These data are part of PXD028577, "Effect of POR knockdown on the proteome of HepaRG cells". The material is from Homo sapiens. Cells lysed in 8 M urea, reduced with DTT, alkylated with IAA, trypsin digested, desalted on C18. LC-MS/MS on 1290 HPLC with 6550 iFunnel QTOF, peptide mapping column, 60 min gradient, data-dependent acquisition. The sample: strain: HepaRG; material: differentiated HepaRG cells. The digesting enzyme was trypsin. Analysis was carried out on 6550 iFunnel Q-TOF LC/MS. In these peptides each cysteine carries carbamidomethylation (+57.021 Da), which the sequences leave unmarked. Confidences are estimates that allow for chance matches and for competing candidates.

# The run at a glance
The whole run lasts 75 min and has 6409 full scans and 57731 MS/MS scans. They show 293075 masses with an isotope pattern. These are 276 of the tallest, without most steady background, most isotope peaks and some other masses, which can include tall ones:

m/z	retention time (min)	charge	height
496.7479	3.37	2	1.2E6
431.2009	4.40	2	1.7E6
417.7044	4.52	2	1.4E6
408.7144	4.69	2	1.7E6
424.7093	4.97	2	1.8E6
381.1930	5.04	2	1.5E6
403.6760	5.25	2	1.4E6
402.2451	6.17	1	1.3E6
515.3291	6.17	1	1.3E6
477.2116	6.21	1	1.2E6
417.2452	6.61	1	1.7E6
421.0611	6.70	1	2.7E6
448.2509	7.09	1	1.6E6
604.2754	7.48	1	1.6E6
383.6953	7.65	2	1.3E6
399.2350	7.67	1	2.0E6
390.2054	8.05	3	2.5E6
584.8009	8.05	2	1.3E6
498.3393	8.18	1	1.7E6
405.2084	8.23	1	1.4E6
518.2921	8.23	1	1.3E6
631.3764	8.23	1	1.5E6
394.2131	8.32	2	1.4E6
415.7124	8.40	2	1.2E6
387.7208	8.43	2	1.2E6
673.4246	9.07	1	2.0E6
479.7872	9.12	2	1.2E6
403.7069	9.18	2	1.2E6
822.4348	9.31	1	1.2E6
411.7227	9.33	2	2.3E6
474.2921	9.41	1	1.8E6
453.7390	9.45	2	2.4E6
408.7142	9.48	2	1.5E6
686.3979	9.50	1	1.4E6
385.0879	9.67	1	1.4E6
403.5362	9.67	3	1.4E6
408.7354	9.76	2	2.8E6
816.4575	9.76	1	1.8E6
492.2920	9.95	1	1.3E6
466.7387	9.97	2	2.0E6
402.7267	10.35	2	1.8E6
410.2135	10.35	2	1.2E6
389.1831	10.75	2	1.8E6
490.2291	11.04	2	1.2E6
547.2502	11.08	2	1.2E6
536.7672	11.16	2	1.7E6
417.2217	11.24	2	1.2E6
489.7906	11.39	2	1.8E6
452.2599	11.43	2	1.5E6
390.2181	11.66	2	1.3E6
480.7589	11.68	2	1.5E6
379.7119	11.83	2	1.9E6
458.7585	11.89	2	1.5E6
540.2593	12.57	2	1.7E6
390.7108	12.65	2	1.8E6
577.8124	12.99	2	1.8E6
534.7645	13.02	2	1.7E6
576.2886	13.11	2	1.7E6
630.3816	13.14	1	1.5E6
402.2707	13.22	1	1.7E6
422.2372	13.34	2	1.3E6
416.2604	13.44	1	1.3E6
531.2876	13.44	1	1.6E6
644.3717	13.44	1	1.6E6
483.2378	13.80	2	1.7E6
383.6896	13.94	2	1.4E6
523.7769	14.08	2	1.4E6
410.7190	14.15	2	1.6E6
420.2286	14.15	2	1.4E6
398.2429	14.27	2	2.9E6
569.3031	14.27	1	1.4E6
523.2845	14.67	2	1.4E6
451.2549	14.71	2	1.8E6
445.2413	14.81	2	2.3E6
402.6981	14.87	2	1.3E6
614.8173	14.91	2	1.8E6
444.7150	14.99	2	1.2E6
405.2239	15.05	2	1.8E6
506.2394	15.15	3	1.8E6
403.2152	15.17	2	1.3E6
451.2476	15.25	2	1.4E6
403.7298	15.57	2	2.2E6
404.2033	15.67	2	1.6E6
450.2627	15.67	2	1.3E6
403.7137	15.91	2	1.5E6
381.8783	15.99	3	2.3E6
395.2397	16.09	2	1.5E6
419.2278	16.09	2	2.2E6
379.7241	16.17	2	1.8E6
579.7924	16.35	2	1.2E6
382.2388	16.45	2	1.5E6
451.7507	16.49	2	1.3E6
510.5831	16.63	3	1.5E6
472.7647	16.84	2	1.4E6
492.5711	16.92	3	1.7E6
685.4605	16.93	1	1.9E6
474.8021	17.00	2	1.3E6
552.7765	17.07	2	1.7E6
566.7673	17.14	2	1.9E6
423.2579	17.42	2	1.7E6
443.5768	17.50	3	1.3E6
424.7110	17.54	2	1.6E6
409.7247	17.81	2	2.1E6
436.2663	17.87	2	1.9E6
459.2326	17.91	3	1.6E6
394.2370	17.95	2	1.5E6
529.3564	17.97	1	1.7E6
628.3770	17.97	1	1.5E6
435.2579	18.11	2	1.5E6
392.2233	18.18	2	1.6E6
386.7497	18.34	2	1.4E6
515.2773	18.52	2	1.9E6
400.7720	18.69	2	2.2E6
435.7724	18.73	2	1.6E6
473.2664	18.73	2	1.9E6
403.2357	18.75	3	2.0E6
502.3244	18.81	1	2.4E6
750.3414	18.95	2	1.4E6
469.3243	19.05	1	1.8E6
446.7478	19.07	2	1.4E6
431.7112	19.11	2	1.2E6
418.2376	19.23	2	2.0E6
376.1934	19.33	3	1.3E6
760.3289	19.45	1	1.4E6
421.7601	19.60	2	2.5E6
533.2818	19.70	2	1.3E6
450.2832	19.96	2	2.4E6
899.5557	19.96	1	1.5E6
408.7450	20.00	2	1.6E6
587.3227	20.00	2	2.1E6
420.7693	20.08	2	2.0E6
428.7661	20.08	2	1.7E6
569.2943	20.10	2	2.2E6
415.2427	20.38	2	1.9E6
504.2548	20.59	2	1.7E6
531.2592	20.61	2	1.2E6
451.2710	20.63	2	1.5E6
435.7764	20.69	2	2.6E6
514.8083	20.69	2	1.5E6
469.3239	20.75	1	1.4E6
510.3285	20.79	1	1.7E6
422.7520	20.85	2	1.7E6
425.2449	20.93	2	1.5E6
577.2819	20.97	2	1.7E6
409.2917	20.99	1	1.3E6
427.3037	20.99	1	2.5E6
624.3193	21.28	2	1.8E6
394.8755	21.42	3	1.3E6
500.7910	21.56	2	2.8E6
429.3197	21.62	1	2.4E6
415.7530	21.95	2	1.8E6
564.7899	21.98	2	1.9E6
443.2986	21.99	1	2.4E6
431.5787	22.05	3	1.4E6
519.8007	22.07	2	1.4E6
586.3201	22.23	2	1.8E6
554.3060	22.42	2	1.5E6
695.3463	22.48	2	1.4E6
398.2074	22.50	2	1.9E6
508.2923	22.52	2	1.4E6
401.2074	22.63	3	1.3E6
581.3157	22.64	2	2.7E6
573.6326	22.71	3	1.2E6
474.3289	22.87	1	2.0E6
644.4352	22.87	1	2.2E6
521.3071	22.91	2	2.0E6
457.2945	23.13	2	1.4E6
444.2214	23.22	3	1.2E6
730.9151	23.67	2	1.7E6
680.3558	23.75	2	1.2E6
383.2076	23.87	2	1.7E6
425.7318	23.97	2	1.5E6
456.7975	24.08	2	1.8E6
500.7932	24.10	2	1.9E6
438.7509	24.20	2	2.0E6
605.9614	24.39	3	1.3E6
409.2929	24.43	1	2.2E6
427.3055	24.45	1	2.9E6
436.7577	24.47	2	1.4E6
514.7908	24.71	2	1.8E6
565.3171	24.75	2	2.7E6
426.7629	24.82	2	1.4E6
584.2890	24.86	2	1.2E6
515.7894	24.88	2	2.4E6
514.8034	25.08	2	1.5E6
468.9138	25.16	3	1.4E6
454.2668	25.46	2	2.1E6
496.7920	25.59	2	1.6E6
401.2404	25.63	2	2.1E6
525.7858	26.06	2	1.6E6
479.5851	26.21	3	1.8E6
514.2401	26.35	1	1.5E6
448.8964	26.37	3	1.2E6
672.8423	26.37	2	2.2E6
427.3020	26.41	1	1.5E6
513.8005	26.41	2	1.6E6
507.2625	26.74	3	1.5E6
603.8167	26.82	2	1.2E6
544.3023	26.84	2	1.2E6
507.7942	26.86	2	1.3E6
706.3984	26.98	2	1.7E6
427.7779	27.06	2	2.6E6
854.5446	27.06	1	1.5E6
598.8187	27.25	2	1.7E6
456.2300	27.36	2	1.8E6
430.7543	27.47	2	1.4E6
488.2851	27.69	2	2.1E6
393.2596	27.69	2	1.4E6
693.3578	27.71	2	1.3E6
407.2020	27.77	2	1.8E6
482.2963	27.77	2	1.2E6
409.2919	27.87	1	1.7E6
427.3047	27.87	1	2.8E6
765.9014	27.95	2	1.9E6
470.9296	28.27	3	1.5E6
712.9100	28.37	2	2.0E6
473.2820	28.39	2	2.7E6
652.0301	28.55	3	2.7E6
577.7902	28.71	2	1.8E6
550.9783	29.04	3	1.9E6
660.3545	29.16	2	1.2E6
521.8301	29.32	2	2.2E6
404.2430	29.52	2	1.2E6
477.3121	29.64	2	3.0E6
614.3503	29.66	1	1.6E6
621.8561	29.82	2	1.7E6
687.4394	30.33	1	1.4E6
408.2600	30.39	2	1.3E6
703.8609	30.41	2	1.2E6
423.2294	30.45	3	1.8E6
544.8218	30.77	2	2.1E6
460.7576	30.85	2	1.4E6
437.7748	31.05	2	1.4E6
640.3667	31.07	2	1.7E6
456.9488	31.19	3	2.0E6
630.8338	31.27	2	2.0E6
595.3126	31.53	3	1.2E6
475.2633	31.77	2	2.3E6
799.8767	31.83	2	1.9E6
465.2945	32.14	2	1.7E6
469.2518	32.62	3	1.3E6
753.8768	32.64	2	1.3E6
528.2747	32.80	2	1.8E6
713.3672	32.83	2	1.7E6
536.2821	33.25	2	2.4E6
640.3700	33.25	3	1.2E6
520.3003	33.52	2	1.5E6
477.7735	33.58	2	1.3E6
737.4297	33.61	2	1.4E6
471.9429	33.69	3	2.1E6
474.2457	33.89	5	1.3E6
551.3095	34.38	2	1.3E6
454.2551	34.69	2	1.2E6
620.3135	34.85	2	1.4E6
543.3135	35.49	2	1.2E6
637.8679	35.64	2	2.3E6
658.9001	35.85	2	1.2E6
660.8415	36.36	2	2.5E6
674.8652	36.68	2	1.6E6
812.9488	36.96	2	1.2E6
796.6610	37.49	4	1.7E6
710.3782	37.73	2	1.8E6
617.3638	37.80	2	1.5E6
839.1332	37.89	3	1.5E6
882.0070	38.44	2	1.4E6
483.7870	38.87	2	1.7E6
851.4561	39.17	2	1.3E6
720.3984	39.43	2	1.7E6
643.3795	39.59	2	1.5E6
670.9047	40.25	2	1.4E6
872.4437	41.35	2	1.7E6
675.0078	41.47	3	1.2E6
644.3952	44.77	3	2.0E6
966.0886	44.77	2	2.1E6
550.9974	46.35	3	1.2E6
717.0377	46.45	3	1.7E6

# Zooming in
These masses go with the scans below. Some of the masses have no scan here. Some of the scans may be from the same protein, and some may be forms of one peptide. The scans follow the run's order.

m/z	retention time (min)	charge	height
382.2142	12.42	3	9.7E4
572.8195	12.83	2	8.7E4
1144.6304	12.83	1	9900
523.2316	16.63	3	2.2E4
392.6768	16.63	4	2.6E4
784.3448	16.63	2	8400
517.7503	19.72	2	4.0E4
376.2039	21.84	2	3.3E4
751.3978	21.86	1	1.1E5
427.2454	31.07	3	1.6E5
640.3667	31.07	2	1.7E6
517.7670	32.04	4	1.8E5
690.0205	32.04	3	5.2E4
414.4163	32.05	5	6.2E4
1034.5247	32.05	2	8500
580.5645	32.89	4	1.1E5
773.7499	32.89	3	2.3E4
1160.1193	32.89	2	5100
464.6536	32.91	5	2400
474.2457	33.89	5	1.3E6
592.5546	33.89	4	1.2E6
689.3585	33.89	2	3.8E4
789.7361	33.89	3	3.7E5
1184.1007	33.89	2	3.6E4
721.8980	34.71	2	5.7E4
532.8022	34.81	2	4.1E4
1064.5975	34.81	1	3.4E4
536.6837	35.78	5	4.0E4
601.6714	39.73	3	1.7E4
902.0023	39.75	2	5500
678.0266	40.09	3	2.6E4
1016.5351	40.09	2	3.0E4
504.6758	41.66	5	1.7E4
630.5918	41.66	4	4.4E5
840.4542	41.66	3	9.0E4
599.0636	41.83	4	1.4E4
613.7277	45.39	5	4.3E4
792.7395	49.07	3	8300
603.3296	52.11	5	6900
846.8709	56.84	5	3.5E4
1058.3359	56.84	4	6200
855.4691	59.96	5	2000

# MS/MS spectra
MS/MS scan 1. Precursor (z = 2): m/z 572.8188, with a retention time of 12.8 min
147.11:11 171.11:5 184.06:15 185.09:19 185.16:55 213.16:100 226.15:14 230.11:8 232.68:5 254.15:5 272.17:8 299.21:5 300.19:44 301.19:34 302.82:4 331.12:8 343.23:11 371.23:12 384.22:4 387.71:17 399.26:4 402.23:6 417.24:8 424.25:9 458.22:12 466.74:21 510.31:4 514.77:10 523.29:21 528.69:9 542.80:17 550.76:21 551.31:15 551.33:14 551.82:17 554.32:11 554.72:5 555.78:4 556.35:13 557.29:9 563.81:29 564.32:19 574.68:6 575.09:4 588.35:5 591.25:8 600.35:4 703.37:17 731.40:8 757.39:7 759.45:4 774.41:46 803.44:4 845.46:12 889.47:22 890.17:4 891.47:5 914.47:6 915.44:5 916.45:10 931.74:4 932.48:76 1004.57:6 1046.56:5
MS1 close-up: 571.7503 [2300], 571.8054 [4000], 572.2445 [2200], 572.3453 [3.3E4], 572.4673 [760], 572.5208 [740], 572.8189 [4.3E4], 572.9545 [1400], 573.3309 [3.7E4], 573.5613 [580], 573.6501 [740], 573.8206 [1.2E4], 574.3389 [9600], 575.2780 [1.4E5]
Candidates, best first: {"VLSAADK(carb)GNVK": "fairly high"}
Identified fragments: 213.16 is b2, 932.48 is y9, 185.16 is a2, 774.41 is y7, 300.19 is b3, 563.81 is parent-H2O^2, 523.29 is y10^2, 466.74 is y9^2, 387.71 is y7^2, 703.37 is y6, 371.23 is b4, 458.22 is y9-NH3^2, 845.46 is y8, 147.11 is y1, 514.77 is y10-NH3^2, 424.25 is b5-H2O, 557.29 is b6, 230.11 is internal-SAA, 417.24 is y4, 757.39 is y7-NH3, 914.47 is y9-H2O, 915.44 is y9-NH3, 588.35 is y5

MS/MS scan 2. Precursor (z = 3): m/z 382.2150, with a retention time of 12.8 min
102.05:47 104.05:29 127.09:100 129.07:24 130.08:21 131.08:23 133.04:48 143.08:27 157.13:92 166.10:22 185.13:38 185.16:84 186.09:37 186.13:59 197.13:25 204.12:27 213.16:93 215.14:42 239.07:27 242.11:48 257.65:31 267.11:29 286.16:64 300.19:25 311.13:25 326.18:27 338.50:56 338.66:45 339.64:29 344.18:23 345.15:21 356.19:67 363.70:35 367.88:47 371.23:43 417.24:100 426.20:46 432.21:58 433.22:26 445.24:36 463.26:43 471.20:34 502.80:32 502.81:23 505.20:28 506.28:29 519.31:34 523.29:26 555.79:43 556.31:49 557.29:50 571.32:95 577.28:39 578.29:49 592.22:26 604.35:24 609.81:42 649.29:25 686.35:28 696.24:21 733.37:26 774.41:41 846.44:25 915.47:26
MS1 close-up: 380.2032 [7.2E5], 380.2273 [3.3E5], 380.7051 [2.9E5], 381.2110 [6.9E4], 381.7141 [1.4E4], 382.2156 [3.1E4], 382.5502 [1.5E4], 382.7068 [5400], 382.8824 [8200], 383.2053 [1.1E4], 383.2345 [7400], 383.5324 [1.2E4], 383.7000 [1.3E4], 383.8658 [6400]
Same neutral mass as scan 1, in a different charge state and at about the same time. Shared peaks include scan 1's b2, b3, b4, b6, y4, y7 and y10^2.
Candidates, best first: {"VLSAADK(carb)GNVK": "medium", "VLSAADKGNVK(carb)": "very low"}
The fragments leave the site open.
Identified fragments, taking the likeliest candidate: 417.24 is y4, 571.32 is y5-NH3, 213.16 is b2, 185.16 is a2, 356.19 is b7-NH3^2, 286.16 is y5-NH3^2, 557.29 is b6, 371.23 is b4, 774.41 is y7, 686.35 is y6-NH3, 523.29 is y10^2, 300.19 is b3, 130.08 is y1-NH3

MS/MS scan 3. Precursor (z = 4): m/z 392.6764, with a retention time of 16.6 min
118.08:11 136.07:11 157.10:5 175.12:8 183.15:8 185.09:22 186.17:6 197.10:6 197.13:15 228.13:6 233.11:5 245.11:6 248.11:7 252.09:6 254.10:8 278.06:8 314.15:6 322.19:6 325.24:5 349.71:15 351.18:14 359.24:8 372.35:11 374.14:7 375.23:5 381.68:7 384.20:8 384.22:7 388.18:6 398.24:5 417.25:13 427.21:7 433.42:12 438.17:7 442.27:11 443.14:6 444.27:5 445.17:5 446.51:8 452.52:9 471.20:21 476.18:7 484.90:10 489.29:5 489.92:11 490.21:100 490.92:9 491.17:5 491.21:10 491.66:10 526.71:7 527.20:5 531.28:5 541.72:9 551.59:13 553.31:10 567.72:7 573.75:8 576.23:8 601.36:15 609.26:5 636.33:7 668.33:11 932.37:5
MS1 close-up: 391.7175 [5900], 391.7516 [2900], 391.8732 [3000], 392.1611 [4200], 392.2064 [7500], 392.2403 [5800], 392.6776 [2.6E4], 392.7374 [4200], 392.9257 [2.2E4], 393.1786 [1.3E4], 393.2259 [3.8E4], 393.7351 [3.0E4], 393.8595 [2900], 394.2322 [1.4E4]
Candidates, best first: {"VGGHAAEYGAEALER with a calcium ion in place of two protons (+37.947 Da) (unlocalised)": "fairly high"}
Identified fragments: 490.21 is y14^3, 471.20 is y13^3, 351.18 is b4, 417.25 is y3, 136.07 is imm. Y, 573.75 is y10^2, 576.23 is b12^2, 175.12 is y1, 476.18 is b10^2, 388.18 is parent-H2O^4, 609.26 is y11^2, 157.10 is b2

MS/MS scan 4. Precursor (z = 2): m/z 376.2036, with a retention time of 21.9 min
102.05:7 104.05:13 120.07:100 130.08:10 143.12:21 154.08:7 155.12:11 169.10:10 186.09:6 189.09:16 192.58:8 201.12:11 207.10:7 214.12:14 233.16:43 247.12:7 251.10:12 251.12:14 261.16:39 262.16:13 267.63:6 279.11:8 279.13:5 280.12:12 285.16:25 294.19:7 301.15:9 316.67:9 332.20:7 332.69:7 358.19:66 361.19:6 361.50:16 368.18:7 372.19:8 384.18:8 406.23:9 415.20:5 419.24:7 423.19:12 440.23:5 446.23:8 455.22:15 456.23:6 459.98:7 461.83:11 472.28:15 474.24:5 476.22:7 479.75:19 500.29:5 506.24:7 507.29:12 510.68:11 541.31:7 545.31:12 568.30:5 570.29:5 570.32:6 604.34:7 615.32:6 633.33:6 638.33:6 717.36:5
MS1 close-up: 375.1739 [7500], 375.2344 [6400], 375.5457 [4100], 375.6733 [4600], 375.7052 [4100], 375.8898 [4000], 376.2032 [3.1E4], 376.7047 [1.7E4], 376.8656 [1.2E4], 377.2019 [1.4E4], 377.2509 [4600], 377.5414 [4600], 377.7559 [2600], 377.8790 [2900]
Candidates, best first: {"FLANVST": "high"}
Identified fragments: 120.07 is y1, 233.16 is a2, 261.16 is b2, 285.16 is internal-ANV, 189.09 is y2-H2O, 545.31 is b5, 301.15 is internal-NVS, 446.23 is b4, 604.34 is y6, 207.10 is y2, 332.20 is b3, 615.32 is b6-NH3

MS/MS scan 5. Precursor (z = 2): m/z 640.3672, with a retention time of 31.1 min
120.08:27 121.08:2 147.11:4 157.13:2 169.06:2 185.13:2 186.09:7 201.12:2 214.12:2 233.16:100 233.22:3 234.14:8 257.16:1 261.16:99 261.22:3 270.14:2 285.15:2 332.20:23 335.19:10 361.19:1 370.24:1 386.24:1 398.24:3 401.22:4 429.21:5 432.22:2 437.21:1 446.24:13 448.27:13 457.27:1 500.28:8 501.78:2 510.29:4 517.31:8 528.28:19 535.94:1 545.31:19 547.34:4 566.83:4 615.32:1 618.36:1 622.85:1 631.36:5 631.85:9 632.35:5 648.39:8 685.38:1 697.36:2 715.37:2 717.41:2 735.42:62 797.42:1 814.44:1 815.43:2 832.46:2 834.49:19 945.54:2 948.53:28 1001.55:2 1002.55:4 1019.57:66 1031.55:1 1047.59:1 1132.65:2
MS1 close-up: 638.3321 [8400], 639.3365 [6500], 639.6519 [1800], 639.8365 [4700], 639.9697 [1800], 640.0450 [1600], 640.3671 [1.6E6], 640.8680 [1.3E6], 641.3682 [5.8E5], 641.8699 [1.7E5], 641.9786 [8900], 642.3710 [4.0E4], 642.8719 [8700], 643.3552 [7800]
Compared with scan 4, the neutral mass is about 528.33 Da heavier. Shared peaks include that scan's b2, b3, b4 and b5. Shifted by that mass: that scan's y1 to 648.39 (y6 here), y2 to 735.42 (y7 here), y6 to 1132.65 (y11 here).
Candidates, best first: {"FLANVSTVLTSK": "high"}
Identified fragments: 233.16 is a2, 261.16 is b2, 1019.57 is y10, 735.42 is y7, 948.53 is y9, 120.08 is imm. F, 332.20 is b3, 545.31 is b5, 834.49 is y8, 528.28 is b5-NH3, 448.27 is y4, 446.24 is b4, 335.19 is y3, 631.85 is parent-NH3^2, 517.31 is a5, 234.14 is y2, 648.39 is y6, 186.09 is internal-AN, 631.36 is parent-H2O^2, 429.21 is b4-NH3, 147.11 is y1, 510.29 is y10^2, 547.34 is y5, 566.83 is y11^2, 1002.55 is y10-NH3, 398.24 is internal-LANV, 185.13 is internal-LA, 815.43 is b8-NH3, 945.54 is b9, 214.12 is internal-NV, 1132.65 is y11, 501.78 is y10-NH3^2, 832.46 is b8, 717.41 is y7-H2O, 201.12 is internal-TV, 1001.55 is y10-H2O, 285.15 is internal-ANV, 715.37 is b7-H2O, 814.44 is b8-H2O, 615.32 is b6-NH3

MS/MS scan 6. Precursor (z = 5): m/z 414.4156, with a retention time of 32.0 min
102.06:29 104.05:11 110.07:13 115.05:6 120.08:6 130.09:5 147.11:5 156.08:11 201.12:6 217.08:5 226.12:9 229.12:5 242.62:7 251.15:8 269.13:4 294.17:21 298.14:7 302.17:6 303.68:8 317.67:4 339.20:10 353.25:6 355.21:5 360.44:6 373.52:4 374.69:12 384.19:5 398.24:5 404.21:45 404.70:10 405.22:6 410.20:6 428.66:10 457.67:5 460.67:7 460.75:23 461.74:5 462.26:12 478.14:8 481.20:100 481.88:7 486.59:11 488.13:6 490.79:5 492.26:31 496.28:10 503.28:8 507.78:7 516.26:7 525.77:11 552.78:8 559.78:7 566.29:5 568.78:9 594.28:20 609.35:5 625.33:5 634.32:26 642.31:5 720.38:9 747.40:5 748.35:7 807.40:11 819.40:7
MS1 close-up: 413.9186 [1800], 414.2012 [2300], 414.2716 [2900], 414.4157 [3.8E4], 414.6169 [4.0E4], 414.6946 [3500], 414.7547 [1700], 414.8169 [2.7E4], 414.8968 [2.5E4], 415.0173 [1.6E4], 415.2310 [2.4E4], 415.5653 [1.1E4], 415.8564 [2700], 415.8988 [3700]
Candidates, best first: {"HLDDLPGALSELSDLHAHK": "high"}
Identified fragments: 481.20 is b4, 404.21 is y7^2, 492.26 is y4, 102.06 is imm. E, 460.75 is y8^2, 594.28 is b5, 110.07 is imm. H, 374.69 is b7^2, 807.40 is y7, 339.20 is internal-LPGA, 720.38 is y6, 226.12 is internal-PGA, 568.78 is y10^2, 251.15 is b2, 748.35 is b7, 516.26 is y9-H2O^2, 559.78 is y10-H2O^2, 819.40 is b8, 410.20 is b8^2, 201.12 is internal-LS, 355.21 is y3, 566.29 is a5, 147.11 is y1, 217.08 is internal-SE, 130.09 is y1-NH3, 625.33 is y11^2

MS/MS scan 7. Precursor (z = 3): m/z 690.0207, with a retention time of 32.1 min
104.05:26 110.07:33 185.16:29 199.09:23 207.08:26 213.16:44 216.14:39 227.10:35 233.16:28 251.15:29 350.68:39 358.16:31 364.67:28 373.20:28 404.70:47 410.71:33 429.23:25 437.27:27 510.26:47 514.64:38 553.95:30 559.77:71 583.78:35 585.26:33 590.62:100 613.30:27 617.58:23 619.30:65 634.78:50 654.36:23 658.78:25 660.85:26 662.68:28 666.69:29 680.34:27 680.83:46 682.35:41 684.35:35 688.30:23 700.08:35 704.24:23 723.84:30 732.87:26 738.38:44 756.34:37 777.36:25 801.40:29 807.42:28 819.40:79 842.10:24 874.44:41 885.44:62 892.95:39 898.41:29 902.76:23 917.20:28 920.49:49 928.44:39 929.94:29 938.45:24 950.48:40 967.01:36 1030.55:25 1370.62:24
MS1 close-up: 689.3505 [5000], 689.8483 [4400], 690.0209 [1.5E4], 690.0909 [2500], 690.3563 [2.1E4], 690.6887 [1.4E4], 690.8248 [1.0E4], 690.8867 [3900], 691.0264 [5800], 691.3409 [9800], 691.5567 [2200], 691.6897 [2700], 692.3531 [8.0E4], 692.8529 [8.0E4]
Candidates, best first: {"HLDDLPGALSELSDLHAHK": "low"}
Identified fragments: 819.40 is b8, 920.49 is y8, 510.26 is b10^2, 680.83 is y13-NH3^2, 892.95 is b17^2, 684.35 is parent-NH3^3, 110.07 is imm. H, 801.40 is b8-H2O, 251.15 is b2, 807.42 is y7, 680.34 is y13-H2O^2, 660.85 is y12^2

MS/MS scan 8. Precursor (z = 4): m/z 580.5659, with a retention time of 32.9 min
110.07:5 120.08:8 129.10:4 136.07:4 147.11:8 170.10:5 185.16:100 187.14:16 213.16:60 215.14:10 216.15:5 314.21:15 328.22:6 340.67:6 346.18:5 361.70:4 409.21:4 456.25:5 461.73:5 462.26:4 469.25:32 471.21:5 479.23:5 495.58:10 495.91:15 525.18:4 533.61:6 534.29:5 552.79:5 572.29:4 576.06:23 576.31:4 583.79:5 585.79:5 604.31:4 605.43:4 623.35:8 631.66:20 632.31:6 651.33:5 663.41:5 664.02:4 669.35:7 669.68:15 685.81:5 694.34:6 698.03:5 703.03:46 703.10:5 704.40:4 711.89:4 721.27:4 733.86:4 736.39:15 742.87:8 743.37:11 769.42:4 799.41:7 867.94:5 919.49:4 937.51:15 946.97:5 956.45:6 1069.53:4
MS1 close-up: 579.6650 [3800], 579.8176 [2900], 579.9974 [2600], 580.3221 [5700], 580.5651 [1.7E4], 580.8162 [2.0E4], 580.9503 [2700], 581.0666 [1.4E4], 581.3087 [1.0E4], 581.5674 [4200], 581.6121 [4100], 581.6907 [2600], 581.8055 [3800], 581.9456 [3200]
Candidates, best first: {"LVTLASHLPSDFTPAVHASLDK": "high"}
Identified fragments: 185.16 is a2, 213.16 is b2, 703.03 is y20^3, 469.25 is y9^2, 576.06 is parent-H2O^4, 631.66 is y18^3, 187.14 is internal-TL-CO, 669.68 is y19^3 M+1, 937.51 is y9, 495.91 is y14^3 M+1, 314.21 is b3, 743.37 is y14^2 M+1, 215.14 is internal-TL, 495.58 is y14^3, 147.11 is y1, 120.08 is imm. F, 742.87 is y14^2, 669.35 is y19^3, 799.41 is y15^2, 694.34 is y13^2, 346.18 is internal-FTP, 946.97 is y18^2, 110.07 is imm. H, 867.94 is y16^2, 769.42 is y7, 129.10 is y1-H2O, 733.86 is y14-H2O^2, 576.31 is parent-NH3^4, 462.26 is y4, 919.49 is y9-H2O, 704.40 is b7-H2O

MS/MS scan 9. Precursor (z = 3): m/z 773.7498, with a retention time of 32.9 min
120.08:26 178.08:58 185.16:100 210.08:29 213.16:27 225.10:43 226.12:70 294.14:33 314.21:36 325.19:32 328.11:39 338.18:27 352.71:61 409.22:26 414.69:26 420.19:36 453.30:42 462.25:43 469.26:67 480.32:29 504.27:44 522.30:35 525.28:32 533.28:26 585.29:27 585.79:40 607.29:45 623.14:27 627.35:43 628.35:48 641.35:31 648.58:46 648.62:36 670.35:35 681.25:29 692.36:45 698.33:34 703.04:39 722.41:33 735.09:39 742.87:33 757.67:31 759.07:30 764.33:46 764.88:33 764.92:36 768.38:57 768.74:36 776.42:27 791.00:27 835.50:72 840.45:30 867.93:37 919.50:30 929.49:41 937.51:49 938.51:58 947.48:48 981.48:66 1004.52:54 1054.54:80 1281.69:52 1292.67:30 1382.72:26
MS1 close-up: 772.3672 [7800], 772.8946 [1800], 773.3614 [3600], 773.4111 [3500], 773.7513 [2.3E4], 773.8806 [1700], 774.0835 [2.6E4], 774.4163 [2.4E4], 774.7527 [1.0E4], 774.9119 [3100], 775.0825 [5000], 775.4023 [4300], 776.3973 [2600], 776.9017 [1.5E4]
The same neutral mass as scan 8, in a different charge state and at about the same time. Recurring here: that scan's b2, b3, y4, y9, y9^2, y14^2 and y16^2.
Candidates, best first: {"LVTLASHLPSDFTPAVHASLDK": "high"}
Identified fragments: 185.16 is a2, 835.50 is b8, 469.26 is y9^2, 352.71 is b7-H2O^2, 938.51 is y9 M+1, 1281.69 is b12, 937.51 is y9, 462.25 is y4, 929.49 is b18^2, 867.93 is y16^2, 314.21 is b3, 670.35 is y6, 722.41 is b7, 742.87 is y14^2, 641.35 is b12^2, 919.50 is y9-H2O, 840.45 is y8, 480.32 is b5-H2O, 213.16 is b2, 338.18 is internal-SHL, 1382.72 is b13, 409.22 is internal-LASH, 120.08 is imm. F, 533.28 is y5

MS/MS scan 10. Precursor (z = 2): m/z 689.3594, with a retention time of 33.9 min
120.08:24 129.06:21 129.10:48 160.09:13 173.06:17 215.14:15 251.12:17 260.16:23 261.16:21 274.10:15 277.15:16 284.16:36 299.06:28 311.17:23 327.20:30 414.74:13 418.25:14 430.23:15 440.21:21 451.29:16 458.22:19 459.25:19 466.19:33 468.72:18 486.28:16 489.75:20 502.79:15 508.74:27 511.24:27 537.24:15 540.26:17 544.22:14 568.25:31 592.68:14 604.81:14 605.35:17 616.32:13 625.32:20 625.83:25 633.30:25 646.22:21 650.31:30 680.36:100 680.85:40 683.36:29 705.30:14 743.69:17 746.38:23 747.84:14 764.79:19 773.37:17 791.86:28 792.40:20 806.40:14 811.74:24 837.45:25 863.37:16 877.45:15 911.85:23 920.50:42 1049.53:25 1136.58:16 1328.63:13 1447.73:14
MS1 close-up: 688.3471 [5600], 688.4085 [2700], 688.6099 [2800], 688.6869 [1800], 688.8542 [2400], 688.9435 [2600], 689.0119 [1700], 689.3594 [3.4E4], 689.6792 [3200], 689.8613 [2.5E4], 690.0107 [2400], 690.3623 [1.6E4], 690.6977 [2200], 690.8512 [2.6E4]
Candidates, best first: {"GALSELSDLHAHK": "medium"}
Identified fragments: 680.36 is parent-H2O^2, 129.10 is y1-H2O, 920.50 is y8, 680.85 is parent-NH3^2, 625.83 is y11^2 M+1, 1049.53 is y9, 311.17 is b4-H2O, 129.06 is b2, 440.21 is b5-H2O, 625.32 is y11^2, 458.22 is b5, 459.25 is internal-LHAH, 773.37 is b8, 605.35 is y5, 1136.58 is y10, 616.32 is y11-H2O^2

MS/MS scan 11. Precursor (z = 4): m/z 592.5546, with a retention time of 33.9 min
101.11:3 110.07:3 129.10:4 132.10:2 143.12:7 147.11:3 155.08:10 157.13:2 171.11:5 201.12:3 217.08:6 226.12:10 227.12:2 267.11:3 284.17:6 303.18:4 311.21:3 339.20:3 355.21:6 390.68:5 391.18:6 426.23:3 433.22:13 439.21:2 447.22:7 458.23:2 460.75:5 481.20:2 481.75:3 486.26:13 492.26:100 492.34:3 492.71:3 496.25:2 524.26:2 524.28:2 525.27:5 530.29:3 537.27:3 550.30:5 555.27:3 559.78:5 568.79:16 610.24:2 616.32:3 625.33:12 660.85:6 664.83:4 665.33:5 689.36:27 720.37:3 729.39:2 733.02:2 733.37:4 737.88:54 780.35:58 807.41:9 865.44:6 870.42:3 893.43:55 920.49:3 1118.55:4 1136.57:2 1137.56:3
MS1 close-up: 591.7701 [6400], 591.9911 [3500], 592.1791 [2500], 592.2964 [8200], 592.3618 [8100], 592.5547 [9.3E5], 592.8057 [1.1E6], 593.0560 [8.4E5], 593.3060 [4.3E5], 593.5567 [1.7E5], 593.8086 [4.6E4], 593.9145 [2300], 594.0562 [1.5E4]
Compared with scan 6, this peptide measures about 299.15 Da heavier. The peaks in common include scan 6's y1, y3, y4, y6, y7, y8^2, y10^2 and y11^2. Moved by the same mass, divided by the ion's charge: that scan's b2 to 550.30 (b5 here), b4 to 780.35 (b7 here), b5 to 893.43 (b8 here), b7^2 to 524.26 (b10^2 here), b8 to 1118.55 (b11 here).
Candidates, best first: {"AVEHLDDLPGALSELSDLHAHK": "high"}
Identified fragments: 492.26 is y4, 780.35 is b7, 893.43 is b8, 737.88 is y14^2, 689.36 is y13^2, 568.79 is y10^2, 625.33 is y11^2, 155.08 is internal-PG, 226.12 is internal-PGA, 807.41 is y7, 143.12 is a2, 447.22 is b8^2, 660.85 is y12^2, 865.44 is a8, 284.17 is y2, 217.08 is internal-SE, 355.21 is y3, 665.33 is b6, 550.30 is b5, 390.68 is b7^2, 171.11 is b2, 460.75 is y8^2, 559.78 is b11^2, 525.27 is y9^2, 129.10 is y1-H2O, 303.18 is y5^2, 1118.55 is b11, 920.49 is y8, 555.27 is internal-PGALSE, 720.37 is y6, 147.11 is y1, 339.20 is internal-LPGA, 616.32 is b12^2, 267.11 is internal-EH, 110.07 is imm. H, 101.11 is imm. K, 201.12 is internal-LS, 1137.56 is y10 M+1, 426.23 is internal-PGALS, 481.20 is internal-HLDD, 524.26 is b10^2, 733.02 is y20^3, 1136.57 is y10

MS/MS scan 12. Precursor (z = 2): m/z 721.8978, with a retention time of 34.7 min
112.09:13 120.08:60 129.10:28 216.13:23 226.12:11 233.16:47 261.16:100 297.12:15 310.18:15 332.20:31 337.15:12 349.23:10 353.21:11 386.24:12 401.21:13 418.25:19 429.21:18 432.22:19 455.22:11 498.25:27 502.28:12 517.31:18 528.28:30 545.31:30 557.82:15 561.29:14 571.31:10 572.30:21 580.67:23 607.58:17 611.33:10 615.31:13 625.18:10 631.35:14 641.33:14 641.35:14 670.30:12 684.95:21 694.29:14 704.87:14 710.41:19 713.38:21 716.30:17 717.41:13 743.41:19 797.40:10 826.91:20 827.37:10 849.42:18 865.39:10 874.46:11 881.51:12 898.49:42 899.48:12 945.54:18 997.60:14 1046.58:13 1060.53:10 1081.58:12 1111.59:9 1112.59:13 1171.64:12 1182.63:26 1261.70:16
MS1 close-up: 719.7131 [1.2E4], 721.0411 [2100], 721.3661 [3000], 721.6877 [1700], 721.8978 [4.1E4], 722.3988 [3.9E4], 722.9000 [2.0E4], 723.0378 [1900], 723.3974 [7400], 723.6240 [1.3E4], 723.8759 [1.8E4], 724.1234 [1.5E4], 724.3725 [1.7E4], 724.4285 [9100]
Relative to scan 5, this peptide measures about 163.06 Da heavier. Recurring here: that scan's b2, b3, b5 and b9. Moved by the same mass: that scan's y1 to 310.18 (y2 here), y3 to 498.25 (y4 here), y4 to 611.33 (y5 here), y5 to 710.41 (y6 here), y7 to 898.49 (y8 here).
Candidates, best first: {"FLANVSTVLTSKY": "high"}
Identified fragments: 261.16 is b2, 120.08 is imm. F, 233.16 is a2, 898.49 is y8, 332.20 is b3, 545.31 is b5, 528.28 is b5-NH3, 498.25 is y4, 1182.63 is y11, 713.38 is parent-NH3^2, 710.41 is y6, 517.31 is a5, 429.21 is b4-NH3, 945.54 is b9, 1261.70 is b12, 310.18 is y2, 631.35 is b12^2, 1046.58 is b10, 615.31 is b6-NH3, 611.33 is y5, 1111.59 is y10

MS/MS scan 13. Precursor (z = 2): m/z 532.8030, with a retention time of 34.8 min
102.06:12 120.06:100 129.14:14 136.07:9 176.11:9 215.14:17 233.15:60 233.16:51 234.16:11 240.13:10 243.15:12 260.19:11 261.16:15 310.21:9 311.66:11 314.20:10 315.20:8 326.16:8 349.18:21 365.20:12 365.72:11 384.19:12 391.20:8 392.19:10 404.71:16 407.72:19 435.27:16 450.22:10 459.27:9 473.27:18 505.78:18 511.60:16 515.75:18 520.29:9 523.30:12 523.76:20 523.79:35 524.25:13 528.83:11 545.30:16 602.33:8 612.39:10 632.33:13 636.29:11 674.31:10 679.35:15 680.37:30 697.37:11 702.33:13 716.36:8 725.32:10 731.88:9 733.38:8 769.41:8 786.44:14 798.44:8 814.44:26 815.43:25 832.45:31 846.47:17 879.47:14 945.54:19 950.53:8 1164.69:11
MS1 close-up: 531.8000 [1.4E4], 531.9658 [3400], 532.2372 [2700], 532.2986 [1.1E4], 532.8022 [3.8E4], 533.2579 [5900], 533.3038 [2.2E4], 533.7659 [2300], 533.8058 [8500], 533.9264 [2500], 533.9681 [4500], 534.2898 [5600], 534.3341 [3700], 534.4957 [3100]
Compared with scan 5, this peptide measures about 215.13 Da lighter. The peaks in common include scan 5's b2, b5, b8 and b9. Shifted by that mass: that scan's y3 to 120.06 (y1 here), y4 to 233.15 (y2 here), y7 to 520.29 (y5 here).
Candidates, best first: {"FLANVSTVLT": "high"}
Identified fragments: 120.06 is y1, 233.15 is y2, 233.16 is a2, 523.79 is parent-H2O^2, 832.45 is b8, 814.44 is b8-H2O, 815.43 is b8-NH3, 945.54 is b9, 215.14 is y2-H2O, 545.30 is b5, 261.16 is b2, 786.44 is y8-H2O, 632.33 is b6, 102.06 is y1-H2O, 314.20 is y3-H2O, 520.29 is y5, 716.36 is b7-NH3, 733.38 is b7

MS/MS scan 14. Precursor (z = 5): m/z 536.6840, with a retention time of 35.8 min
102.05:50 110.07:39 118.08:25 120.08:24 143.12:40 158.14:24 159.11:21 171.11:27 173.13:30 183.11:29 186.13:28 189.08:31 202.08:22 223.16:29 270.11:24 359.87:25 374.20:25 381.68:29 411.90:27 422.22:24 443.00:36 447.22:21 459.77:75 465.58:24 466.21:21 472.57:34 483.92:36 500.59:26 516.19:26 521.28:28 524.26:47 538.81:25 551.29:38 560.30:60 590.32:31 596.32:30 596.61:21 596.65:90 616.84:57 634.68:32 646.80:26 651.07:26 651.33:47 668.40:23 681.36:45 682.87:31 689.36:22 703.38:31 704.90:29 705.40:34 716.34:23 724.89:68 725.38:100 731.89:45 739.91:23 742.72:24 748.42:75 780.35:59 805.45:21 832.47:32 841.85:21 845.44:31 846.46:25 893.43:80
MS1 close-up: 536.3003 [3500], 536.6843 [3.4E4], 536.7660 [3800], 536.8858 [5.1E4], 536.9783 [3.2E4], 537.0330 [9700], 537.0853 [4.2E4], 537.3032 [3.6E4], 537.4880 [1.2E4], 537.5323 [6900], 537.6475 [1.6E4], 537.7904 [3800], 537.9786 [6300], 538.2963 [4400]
Candidates, best first: {"AVEHLDDLPGALSELSDLHAHK(carb)LR": "very low"}
Identified fragments: 893.43 is b8, 724.89 is y12^2, 560.30 is y9^2, 780.35 is b7, 616.84 is y10^2, 102.05 is imm. E, 524.26 is b10^2, 681.36 is y11^2, 143.12 is a2, 110.07 is imm. H, 551.29 is y9-H2O^2, 845.44 is y15^2, 596.32 is y16^3, 381.68 is b7-H2O^2, 521.28 is y13^3, 171.11 is b2, 447.22 is b8^2

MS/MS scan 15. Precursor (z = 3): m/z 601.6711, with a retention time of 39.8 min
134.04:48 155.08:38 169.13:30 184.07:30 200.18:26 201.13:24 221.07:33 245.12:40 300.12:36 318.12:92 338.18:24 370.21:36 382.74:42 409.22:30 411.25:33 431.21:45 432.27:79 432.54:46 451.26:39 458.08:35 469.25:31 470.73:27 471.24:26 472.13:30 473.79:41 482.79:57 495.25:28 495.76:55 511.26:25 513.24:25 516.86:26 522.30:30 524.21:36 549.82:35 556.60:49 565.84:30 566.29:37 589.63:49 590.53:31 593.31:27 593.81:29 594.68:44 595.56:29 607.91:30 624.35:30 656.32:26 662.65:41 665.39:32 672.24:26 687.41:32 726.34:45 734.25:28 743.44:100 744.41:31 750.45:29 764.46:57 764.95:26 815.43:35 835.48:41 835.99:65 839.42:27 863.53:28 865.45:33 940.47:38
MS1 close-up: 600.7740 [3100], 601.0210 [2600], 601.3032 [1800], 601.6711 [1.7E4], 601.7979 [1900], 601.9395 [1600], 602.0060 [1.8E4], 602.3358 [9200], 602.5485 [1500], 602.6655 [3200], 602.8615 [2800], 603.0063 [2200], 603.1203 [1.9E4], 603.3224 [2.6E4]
Candidates, best first: {"LLSHSLLVTLASHLPSD": "high"}
Identified fragments: 743.44 is b14^2, 318.12 is y3, 432.27 is b8^2, 835.99 is b16^2 M+1, 764.46 is b7, 482.79 is b9^2, 134.04 is y1, 726.34 is y7, 431.21 is y4, 382.74 is b7^2, 473.79 is b9-H2O^2, 835.48 is b16^2, 451.26 is b4, 940.47 is y9, 300.12 is y3-H2O, 221.07 is y2, 624.35 is y12-H2O^2, 409.22 is internal-LASH, 863.53 is b8, 839.42 is y8, 338.18 is internal-LSH

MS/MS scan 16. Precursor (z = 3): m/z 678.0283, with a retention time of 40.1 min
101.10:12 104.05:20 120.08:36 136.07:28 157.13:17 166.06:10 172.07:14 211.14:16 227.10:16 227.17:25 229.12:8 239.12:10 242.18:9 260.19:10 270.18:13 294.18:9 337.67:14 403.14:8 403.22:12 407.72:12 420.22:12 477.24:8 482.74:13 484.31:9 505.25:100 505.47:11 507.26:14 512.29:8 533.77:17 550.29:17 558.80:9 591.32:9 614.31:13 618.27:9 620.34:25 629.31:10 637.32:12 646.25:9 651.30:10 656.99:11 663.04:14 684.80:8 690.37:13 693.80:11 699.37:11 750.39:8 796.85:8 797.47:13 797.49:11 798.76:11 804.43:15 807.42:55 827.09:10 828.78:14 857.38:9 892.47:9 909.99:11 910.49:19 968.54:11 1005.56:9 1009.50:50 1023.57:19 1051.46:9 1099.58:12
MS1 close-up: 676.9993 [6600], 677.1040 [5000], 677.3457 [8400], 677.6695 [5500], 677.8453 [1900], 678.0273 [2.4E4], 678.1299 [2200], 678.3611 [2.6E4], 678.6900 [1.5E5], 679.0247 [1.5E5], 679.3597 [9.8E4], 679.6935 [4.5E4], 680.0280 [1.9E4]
Candidates, best first: {"ILIDTGEPAIPEYISCLK": "fairly high"}
Identified fragments: 505.25 is y8^2, 1009.50 is y8, 136.07 is imm. Y, 227.17 is b2, 620.34 is y5, 1023.57 is b10, 910.49 is b9, 507.26 is y4, 420.22 is y3, 260.19 is y2, 892.47 is b9-H2O, 1005.56 is b10-H2O, 403.14 is internal-DTGE
Another precursor seems to contribute: LKLEAELGNMQGLVEDFK, 3+, precursor 678.69. Ions: 294.18 is y2, 484.31 is b4, 637.32 is y5, 807.42 is y7, 968.54 is b9, 1099.58 is b10

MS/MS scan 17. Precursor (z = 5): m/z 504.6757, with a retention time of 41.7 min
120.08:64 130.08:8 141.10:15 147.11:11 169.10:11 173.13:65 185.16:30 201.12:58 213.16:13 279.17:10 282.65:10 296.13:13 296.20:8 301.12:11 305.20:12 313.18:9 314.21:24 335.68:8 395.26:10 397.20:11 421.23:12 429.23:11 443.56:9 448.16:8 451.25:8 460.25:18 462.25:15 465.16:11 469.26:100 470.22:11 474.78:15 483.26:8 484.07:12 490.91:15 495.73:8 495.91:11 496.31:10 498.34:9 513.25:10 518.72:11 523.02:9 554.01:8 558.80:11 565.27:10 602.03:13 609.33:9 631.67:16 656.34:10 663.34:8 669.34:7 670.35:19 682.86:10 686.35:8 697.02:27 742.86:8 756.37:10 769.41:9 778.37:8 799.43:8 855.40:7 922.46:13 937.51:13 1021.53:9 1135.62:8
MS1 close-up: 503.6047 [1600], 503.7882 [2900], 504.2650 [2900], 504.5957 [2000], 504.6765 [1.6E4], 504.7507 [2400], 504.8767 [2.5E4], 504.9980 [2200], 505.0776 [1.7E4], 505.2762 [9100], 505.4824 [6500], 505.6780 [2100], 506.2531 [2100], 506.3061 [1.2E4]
Compared with scan 8, the neutral mass is about 200.11 Da heavier. Shared peaks include scan 8's y1, y4, y7, y9, y9^2, y15^2 and y19^3.
Candidates, best first: {"SLLVTLASHLPSDFTPAVHASLDK": "fairly high"}
Identified fragments: 469.26 is y9^2, 173.13 is a2, 120.08 is imm. F, 201.12 is b2, 185.16 is internal-LV-CO, 314.21 is b3, 670.35 is y6, 460.25 is y9-H2O^2, 462.25 is y4, 141.10 is internal-PA-CO, 937.51 is y9, 213.16 is internal-LV, 296.13 is internal-ASH, 147.11 is y1, 169.10 is internal-PA, 395.26 is b4-H2O, 496.31 is b5-H2O, 1021.53 is y10-NH3, 769.41 is y7, 313.18 is y9^3, 335.68 is y6^2, 296.20 is b3-H2O, 799.43 is y15^2, 669.34 is y19^3

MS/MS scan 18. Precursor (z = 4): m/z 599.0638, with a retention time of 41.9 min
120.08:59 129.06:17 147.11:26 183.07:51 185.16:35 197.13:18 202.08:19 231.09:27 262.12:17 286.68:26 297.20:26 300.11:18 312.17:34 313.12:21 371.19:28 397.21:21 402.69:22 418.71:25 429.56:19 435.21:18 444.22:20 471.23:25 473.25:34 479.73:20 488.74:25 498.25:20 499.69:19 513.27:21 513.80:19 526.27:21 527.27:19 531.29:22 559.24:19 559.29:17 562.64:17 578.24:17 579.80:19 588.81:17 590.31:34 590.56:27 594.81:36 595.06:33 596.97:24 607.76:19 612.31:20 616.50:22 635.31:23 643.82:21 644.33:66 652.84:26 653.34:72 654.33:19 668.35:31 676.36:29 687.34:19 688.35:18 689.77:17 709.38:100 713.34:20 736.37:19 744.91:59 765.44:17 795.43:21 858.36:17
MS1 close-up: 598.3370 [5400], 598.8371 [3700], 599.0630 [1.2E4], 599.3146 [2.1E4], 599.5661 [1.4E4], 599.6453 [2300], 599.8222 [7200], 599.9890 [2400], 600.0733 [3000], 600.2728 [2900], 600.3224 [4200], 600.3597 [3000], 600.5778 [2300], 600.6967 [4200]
Candidates, best first: {"QALTEFNTAIQEIVVTHWHR": "fairly high"}
Identified fragments: 709.38 is y11^2, 644.33 is y10-NH3^2, 120.08 is imm. F, 744.91 is y12^2, 183.07 is b2-NH3, 594.81 is parent-NH3^4, 312.17 is y2, 473.25 is y11^3, 595.06 is parent-NH3^4 M+1, 371.19 is internal-IQE, 652.84 is y10^2, 635.31 is y4, 795.43 is y13^2, 397.21 is b4-NH3, 643.82 is y10-H2O^2, 498.25 is y3, 579.80 is y9-H2O^2, 736.37 is y5, 588.81 is y9^2

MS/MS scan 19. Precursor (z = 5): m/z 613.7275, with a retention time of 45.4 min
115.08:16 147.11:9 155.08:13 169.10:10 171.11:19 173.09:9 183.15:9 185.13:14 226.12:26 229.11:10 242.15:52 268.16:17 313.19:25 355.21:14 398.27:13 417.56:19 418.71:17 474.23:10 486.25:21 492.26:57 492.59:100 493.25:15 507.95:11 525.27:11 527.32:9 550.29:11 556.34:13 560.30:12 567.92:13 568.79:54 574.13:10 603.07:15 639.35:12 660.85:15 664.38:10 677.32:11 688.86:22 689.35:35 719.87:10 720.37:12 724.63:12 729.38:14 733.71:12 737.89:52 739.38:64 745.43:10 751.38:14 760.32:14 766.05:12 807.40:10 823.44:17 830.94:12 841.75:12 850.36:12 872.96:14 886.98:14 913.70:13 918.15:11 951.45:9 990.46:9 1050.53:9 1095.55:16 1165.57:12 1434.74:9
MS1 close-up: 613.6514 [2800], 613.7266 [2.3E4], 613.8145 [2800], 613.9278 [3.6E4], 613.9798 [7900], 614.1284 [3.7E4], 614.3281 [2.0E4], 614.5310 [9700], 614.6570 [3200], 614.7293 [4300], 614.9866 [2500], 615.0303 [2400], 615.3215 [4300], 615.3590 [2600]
Candidates, best first: none found

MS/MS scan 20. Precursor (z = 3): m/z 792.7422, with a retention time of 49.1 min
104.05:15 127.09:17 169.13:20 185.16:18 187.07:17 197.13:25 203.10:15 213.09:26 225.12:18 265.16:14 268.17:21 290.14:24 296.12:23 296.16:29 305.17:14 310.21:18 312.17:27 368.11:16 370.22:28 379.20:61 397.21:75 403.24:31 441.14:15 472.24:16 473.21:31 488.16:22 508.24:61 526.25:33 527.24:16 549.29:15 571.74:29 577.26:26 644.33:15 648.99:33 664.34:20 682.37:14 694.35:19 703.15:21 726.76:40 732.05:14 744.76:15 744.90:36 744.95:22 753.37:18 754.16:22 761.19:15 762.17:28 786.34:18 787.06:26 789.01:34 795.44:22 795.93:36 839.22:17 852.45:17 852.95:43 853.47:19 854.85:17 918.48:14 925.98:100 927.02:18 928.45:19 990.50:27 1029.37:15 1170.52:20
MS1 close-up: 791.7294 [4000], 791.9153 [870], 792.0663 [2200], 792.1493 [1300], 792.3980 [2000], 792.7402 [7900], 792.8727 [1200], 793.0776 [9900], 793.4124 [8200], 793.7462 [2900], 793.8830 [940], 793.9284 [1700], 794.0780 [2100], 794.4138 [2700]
Candidates, best first: {"(pyro)-QALTEFNTAIQEIVVTHWHR": "fairly high"}
Identified fragments: 925.98 is y15^2, 397.21 is b4, 508.24 is b5-H2O, 379.20 is b4-H2O, 744.90 is y12^2, 795.93 is y13^2 M+1, 526.25 is b5, 296.16 is b3, 990.50 is y16^2, 787.06 is parent-NH3^3, 795.44 is y13^2, 268.17 is a3, 852.45 is y14^2, 644.33 is y10-NH3^2, 732.05 is y18^3

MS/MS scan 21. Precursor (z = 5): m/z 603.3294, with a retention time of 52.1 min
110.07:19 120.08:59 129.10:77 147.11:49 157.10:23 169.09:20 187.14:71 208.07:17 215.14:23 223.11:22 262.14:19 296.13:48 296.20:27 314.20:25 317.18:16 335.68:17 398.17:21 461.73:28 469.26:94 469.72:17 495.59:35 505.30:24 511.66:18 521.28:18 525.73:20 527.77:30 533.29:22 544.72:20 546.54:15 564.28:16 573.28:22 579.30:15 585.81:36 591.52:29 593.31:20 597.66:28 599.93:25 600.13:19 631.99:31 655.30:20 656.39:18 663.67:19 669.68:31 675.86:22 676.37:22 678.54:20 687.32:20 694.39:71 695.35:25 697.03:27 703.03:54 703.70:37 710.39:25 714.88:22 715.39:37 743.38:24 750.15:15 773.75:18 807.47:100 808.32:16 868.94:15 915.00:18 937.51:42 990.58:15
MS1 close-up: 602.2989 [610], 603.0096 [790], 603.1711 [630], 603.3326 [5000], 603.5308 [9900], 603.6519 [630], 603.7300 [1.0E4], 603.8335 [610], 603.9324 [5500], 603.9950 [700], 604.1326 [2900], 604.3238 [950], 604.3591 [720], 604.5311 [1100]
Candidates, best first: {"(carb)-LLSHSLLVTLASHLPSDFTPAVHASLDK": "very low"}
Identified fragments: 807.47 is b7, 469.26 is y9^2, 129.10 is a1, 694.39 is b6, 187.14 is internal-TL-CO, 120.08 is imm. F, 703.03 is y20^3, 147.11 is y1, 937.51 is y9, 495.59 is y14^3, 296.20 is internal-SLL-H2O, 314.20 is internal-SLL, 599.93 is parent-NH3^5, 157.10 is b1, 215.14 is internal-TL, 676.37 is b6-H2O, 533.29 is y5, 223.11 is y4-NH3^2, 593.31 is y11^2, 262.14 is y2, 110.07 is imm. H, 600.13 is parent-NH3^5 M+1, 773.75 is y22^3, 335.68 is y6^2

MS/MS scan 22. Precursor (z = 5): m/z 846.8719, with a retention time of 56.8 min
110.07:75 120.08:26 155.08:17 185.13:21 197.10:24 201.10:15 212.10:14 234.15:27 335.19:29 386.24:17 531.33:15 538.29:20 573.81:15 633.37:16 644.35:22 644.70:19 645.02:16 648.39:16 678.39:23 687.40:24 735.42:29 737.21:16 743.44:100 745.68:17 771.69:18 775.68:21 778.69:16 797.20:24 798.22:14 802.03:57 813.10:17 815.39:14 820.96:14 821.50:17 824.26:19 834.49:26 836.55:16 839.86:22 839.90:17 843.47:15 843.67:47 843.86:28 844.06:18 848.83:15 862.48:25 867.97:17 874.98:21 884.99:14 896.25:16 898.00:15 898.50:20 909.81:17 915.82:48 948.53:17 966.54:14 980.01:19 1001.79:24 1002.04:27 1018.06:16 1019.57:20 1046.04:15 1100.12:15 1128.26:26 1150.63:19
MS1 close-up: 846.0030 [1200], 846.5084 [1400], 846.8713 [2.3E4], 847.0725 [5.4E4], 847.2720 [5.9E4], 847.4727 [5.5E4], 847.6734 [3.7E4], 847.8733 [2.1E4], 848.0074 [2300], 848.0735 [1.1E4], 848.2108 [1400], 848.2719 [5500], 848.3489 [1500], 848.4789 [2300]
Against scan 5, this peptide measures about 2950.60 Da heavier. Shared peaks include that scan's y2, y3, y6, y7, y8, y9 and y10.
Candidates, best first: {"LLSHSLLVTLASHLPSDFTPAVHASLDKFLANVSTVLTSK": "fairly high"}
Identified fragments: 743.44 is b14^2, 110.07 is imm. H, 915.82 is y26^3, 843.67 is parent-NH3^5 M+1, 335.19 is y3, 735.42 is y7, 843.86 is parent-NH3^5 M+2, 234.15 is y2, 120.08 is imm. F, 834.49 is y8, 644.35 is y18^3, 1019.57 is y10, 538.29 is b5, 1150.63 is b22^2, 644.70 is b18^3, 844.06 is parent-NH3^5 M+3, 813.10 is b23^3, 948.53 is y9, 648.39 is y6, 633.37 is b6-H2O, 843.47 is parent-NH3^5, 966.54 is b18^2

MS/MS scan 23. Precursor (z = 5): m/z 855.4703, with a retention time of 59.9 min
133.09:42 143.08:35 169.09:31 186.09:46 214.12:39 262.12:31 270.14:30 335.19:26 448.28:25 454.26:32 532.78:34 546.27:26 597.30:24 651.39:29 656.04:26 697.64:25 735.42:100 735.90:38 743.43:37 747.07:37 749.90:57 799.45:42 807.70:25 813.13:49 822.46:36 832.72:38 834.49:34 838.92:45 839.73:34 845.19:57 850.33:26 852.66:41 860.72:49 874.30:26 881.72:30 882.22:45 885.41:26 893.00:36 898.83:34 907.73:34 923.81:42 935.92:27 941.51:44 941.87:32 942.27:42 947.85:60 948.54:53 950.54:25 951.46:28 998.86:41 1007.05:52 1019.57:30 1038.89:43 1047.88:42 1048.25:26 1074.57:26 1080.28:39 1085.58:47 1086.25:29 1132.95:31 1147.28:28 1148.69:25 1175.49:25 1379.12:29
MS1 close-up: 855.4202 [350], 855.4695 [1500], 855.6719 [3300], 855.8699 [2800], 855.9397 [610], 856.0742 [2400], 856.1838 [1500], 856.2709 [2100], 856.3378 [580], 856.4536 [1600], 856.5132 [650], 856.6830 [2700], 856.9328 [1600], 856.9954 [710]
Candidates, best first: no confident match

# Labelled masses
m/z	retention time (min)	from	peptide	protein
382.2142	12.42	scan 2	VLSAADK(carb)GNVK (site uncertain)	HBA of Bos taurus (or a close relative), a contaminant
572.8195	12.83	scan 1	VLSAADK(carb)GNVK	HBA of Bos taurus (or a close relative), a contaminant
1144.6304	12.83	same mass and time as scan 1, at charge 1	VLSAADK(carb)GNVK	HBA of Bos taurus (or a close relative), a contaminant
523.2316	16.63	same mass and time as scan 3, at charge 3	VGGHAAEYGAEALER with a calcium ion in place of two protons (+37.947 Da) (unlocalised)	HBA of Bos taurus (or a close relative), a contaminant
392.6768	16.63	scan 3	VGGHAAEYGAEALER, carrying a calcium ion in place of two protons (+37.947 Da) at an undetermined site	HBA of Bos taurus (or a close relative), a contaminant
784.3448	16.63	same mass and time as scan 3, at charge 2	VGGHAAEYGAEALER, carrying a calcium ion in place of two protons (+37.947 Da) at an undetermined site	HBA of Bos taurus (or a close relative), a contaminant
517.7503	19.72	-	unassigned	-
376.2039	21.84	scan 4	FLANVST	HBA of Bos taurus (or a close relative), a contaminant
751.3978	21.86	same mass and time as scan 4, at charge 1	FLANVST	HBA of Bos taurus (or a close relative), a contaminant
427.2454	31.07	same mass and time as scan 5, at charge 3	FLANVSTVLTSK	HBA of Bos taurus (or a close relative), a contaminant
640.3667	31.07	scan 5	FLANVSTVLTSK	HBA of Bos taurus (or a close relative), a contaminant
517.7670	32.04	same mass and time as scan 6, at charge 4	HLDDLPGALSELSDLHAHK	HBA of Bos taurus (or a close relative), a contaminant
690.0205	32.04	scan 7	HLDDLPGALSELSDLHAHK (only a guess)	HBA of Bos taurus (or a close relative), a contaminant, if the peptide is right
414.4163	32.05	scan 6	HLDDLPGALSELSDLHAHK	HBA of Bos taurus (or a close relative), a contaminant
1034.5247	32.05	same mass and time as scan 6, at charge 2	HLDDLPGALSELSDLHAHK	HBA of Bos taurus (or a close relative), a contaminant
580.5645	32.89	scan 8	LVTLASHLPSDFTPAVHASLDK	HBA of Bos taurus (or a close relative), a contaminant
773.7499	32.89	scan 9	LVTLASHLPSDFTPAVHASLDK	HBA of Bos taurus (or a close relative), a contaminant
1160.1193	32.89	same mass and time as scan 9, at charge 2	LVTLASHLPSDFTPAVHASLDK	HBA of Bos taurus (or a close relative), a contaminant
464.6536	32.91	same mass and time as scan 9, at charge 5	LVTLASHLPSDFTPAVHASLDK	HBA of Bos taurus (or a close relative), a contaminant
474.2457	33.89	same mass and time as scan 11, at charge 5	AVEHLDDLPGALSELSDLHAHK	HBA of Bos taurus (or a close relative), a contaminant
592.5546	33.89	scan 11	AVEHLDDLPGALSELSDLHAHK	HBA of Bos taurus (or a close relative), a contaminant
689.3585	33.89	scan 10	GALSELSDLHAHK (uncertain)	HBA of Bos taurus (or a close relative), a contaminant, if the peptide is right
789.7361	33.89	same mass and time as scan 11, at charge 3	AVEHLDDLPGALSELSDLHAHK	HBA of Bos taurus (or a close relative), a contaminant
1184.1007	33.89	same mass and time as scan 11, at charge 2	AVEHLDDLPGALSELSDLHAHK	HBA of Bos taurus (or a close relative), a contaminant
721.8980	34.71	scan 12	FLANVSTVLTSKY	HBA of Bos taurus (or a close relative), a contaminant
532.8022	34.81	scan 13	FLANVSTVLT	HBA of Bos taurus (or a close relative), a contaminant
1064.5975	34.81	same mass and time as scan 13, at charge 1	FLANVSTVLT	HBA of Bos taurus (or a close relative), a contaminant
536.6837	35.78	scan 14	AVEHLDDLPGALSELSDLHAHK(carb)LR (only a guess)	HBA of Bos taurus (or a close relative), a contaminant, if the peptide is right
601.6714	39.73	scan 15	LLSHSLLVTLASHLPSD	HBA of Bos taurus (or a close relative), a contaminant
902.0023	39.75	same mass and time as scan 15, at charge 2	LLSHSLLVTLASHLPSD	HBA of Bos taurus (or a close relative), a contaminant
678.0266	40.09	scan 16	ILIDTGEPAIPEYISCLK	LACTB2
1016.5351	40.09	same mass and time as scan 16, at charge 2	ILIDTGEPAIPEYISCLK	LACTB2
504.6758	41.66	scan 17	SLLVTLASHLPSDFTPAVHASLDK	HBA of Bos taurus (or a close relative), a contaminant
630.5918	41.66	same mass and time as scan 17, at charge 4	SLLVTLASHLPSDFTPAVHASLDK	HBA of Bos taurus (or a close relative), a contaminant
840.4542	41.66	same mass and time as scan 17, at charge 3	SLLVTLASHLPSDFTPAVHASLDK	HBA of Bos taurus (or a close relative), a contaminant
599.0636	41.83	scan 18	QALTEFNTAIQEIVVTHWHR	LACTB2
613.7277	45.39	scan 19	unassigned	-
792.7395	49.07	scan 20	(pyro)-QALTEFNTAIQEIVVTHWHR	LACTB2
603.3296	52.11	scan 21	(carb)-LLSHSLLVTLASHLPSDFTPAVHASLDK (only a guess)	HBA of Bos taurus (or a close relative), a contaminant, if the peptide is right
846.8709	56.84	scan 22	LLSHSLLVTLASHLPSDFTPAVHASLDKFLANVSTVLTSK	HBA of Bos taurus (or a close relative), a contaminant
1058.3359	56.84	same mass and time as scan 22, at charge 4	LLSHSLLVTLASHLPSDFTPAVHASLDKFLANVSTVLTSK	HBA of Bos taurus (or a close relative), a contaminant
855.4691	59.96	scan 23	unassigned	-

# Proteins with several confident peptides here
- Scans 1, 2, 3, 4, 5, 6, 8, 9, 11, 12, 13, 15, 17 and 22: 12 peptides of Hemoglobin subunit alpha (HBA, P01966, Bos taurus), a common contaminant. These scans cover residues 2-12, 18-32, 70-91 and 101-141 of its 142 residues. Scans 7, 10, 14 and 21 may belong here too.
- Scans 16, 18 and 20: 2 peptides of Endoribonuclease LACTB2 (LACTB2, Q53H82). These scans cover residues 43-80 of its 288 residues.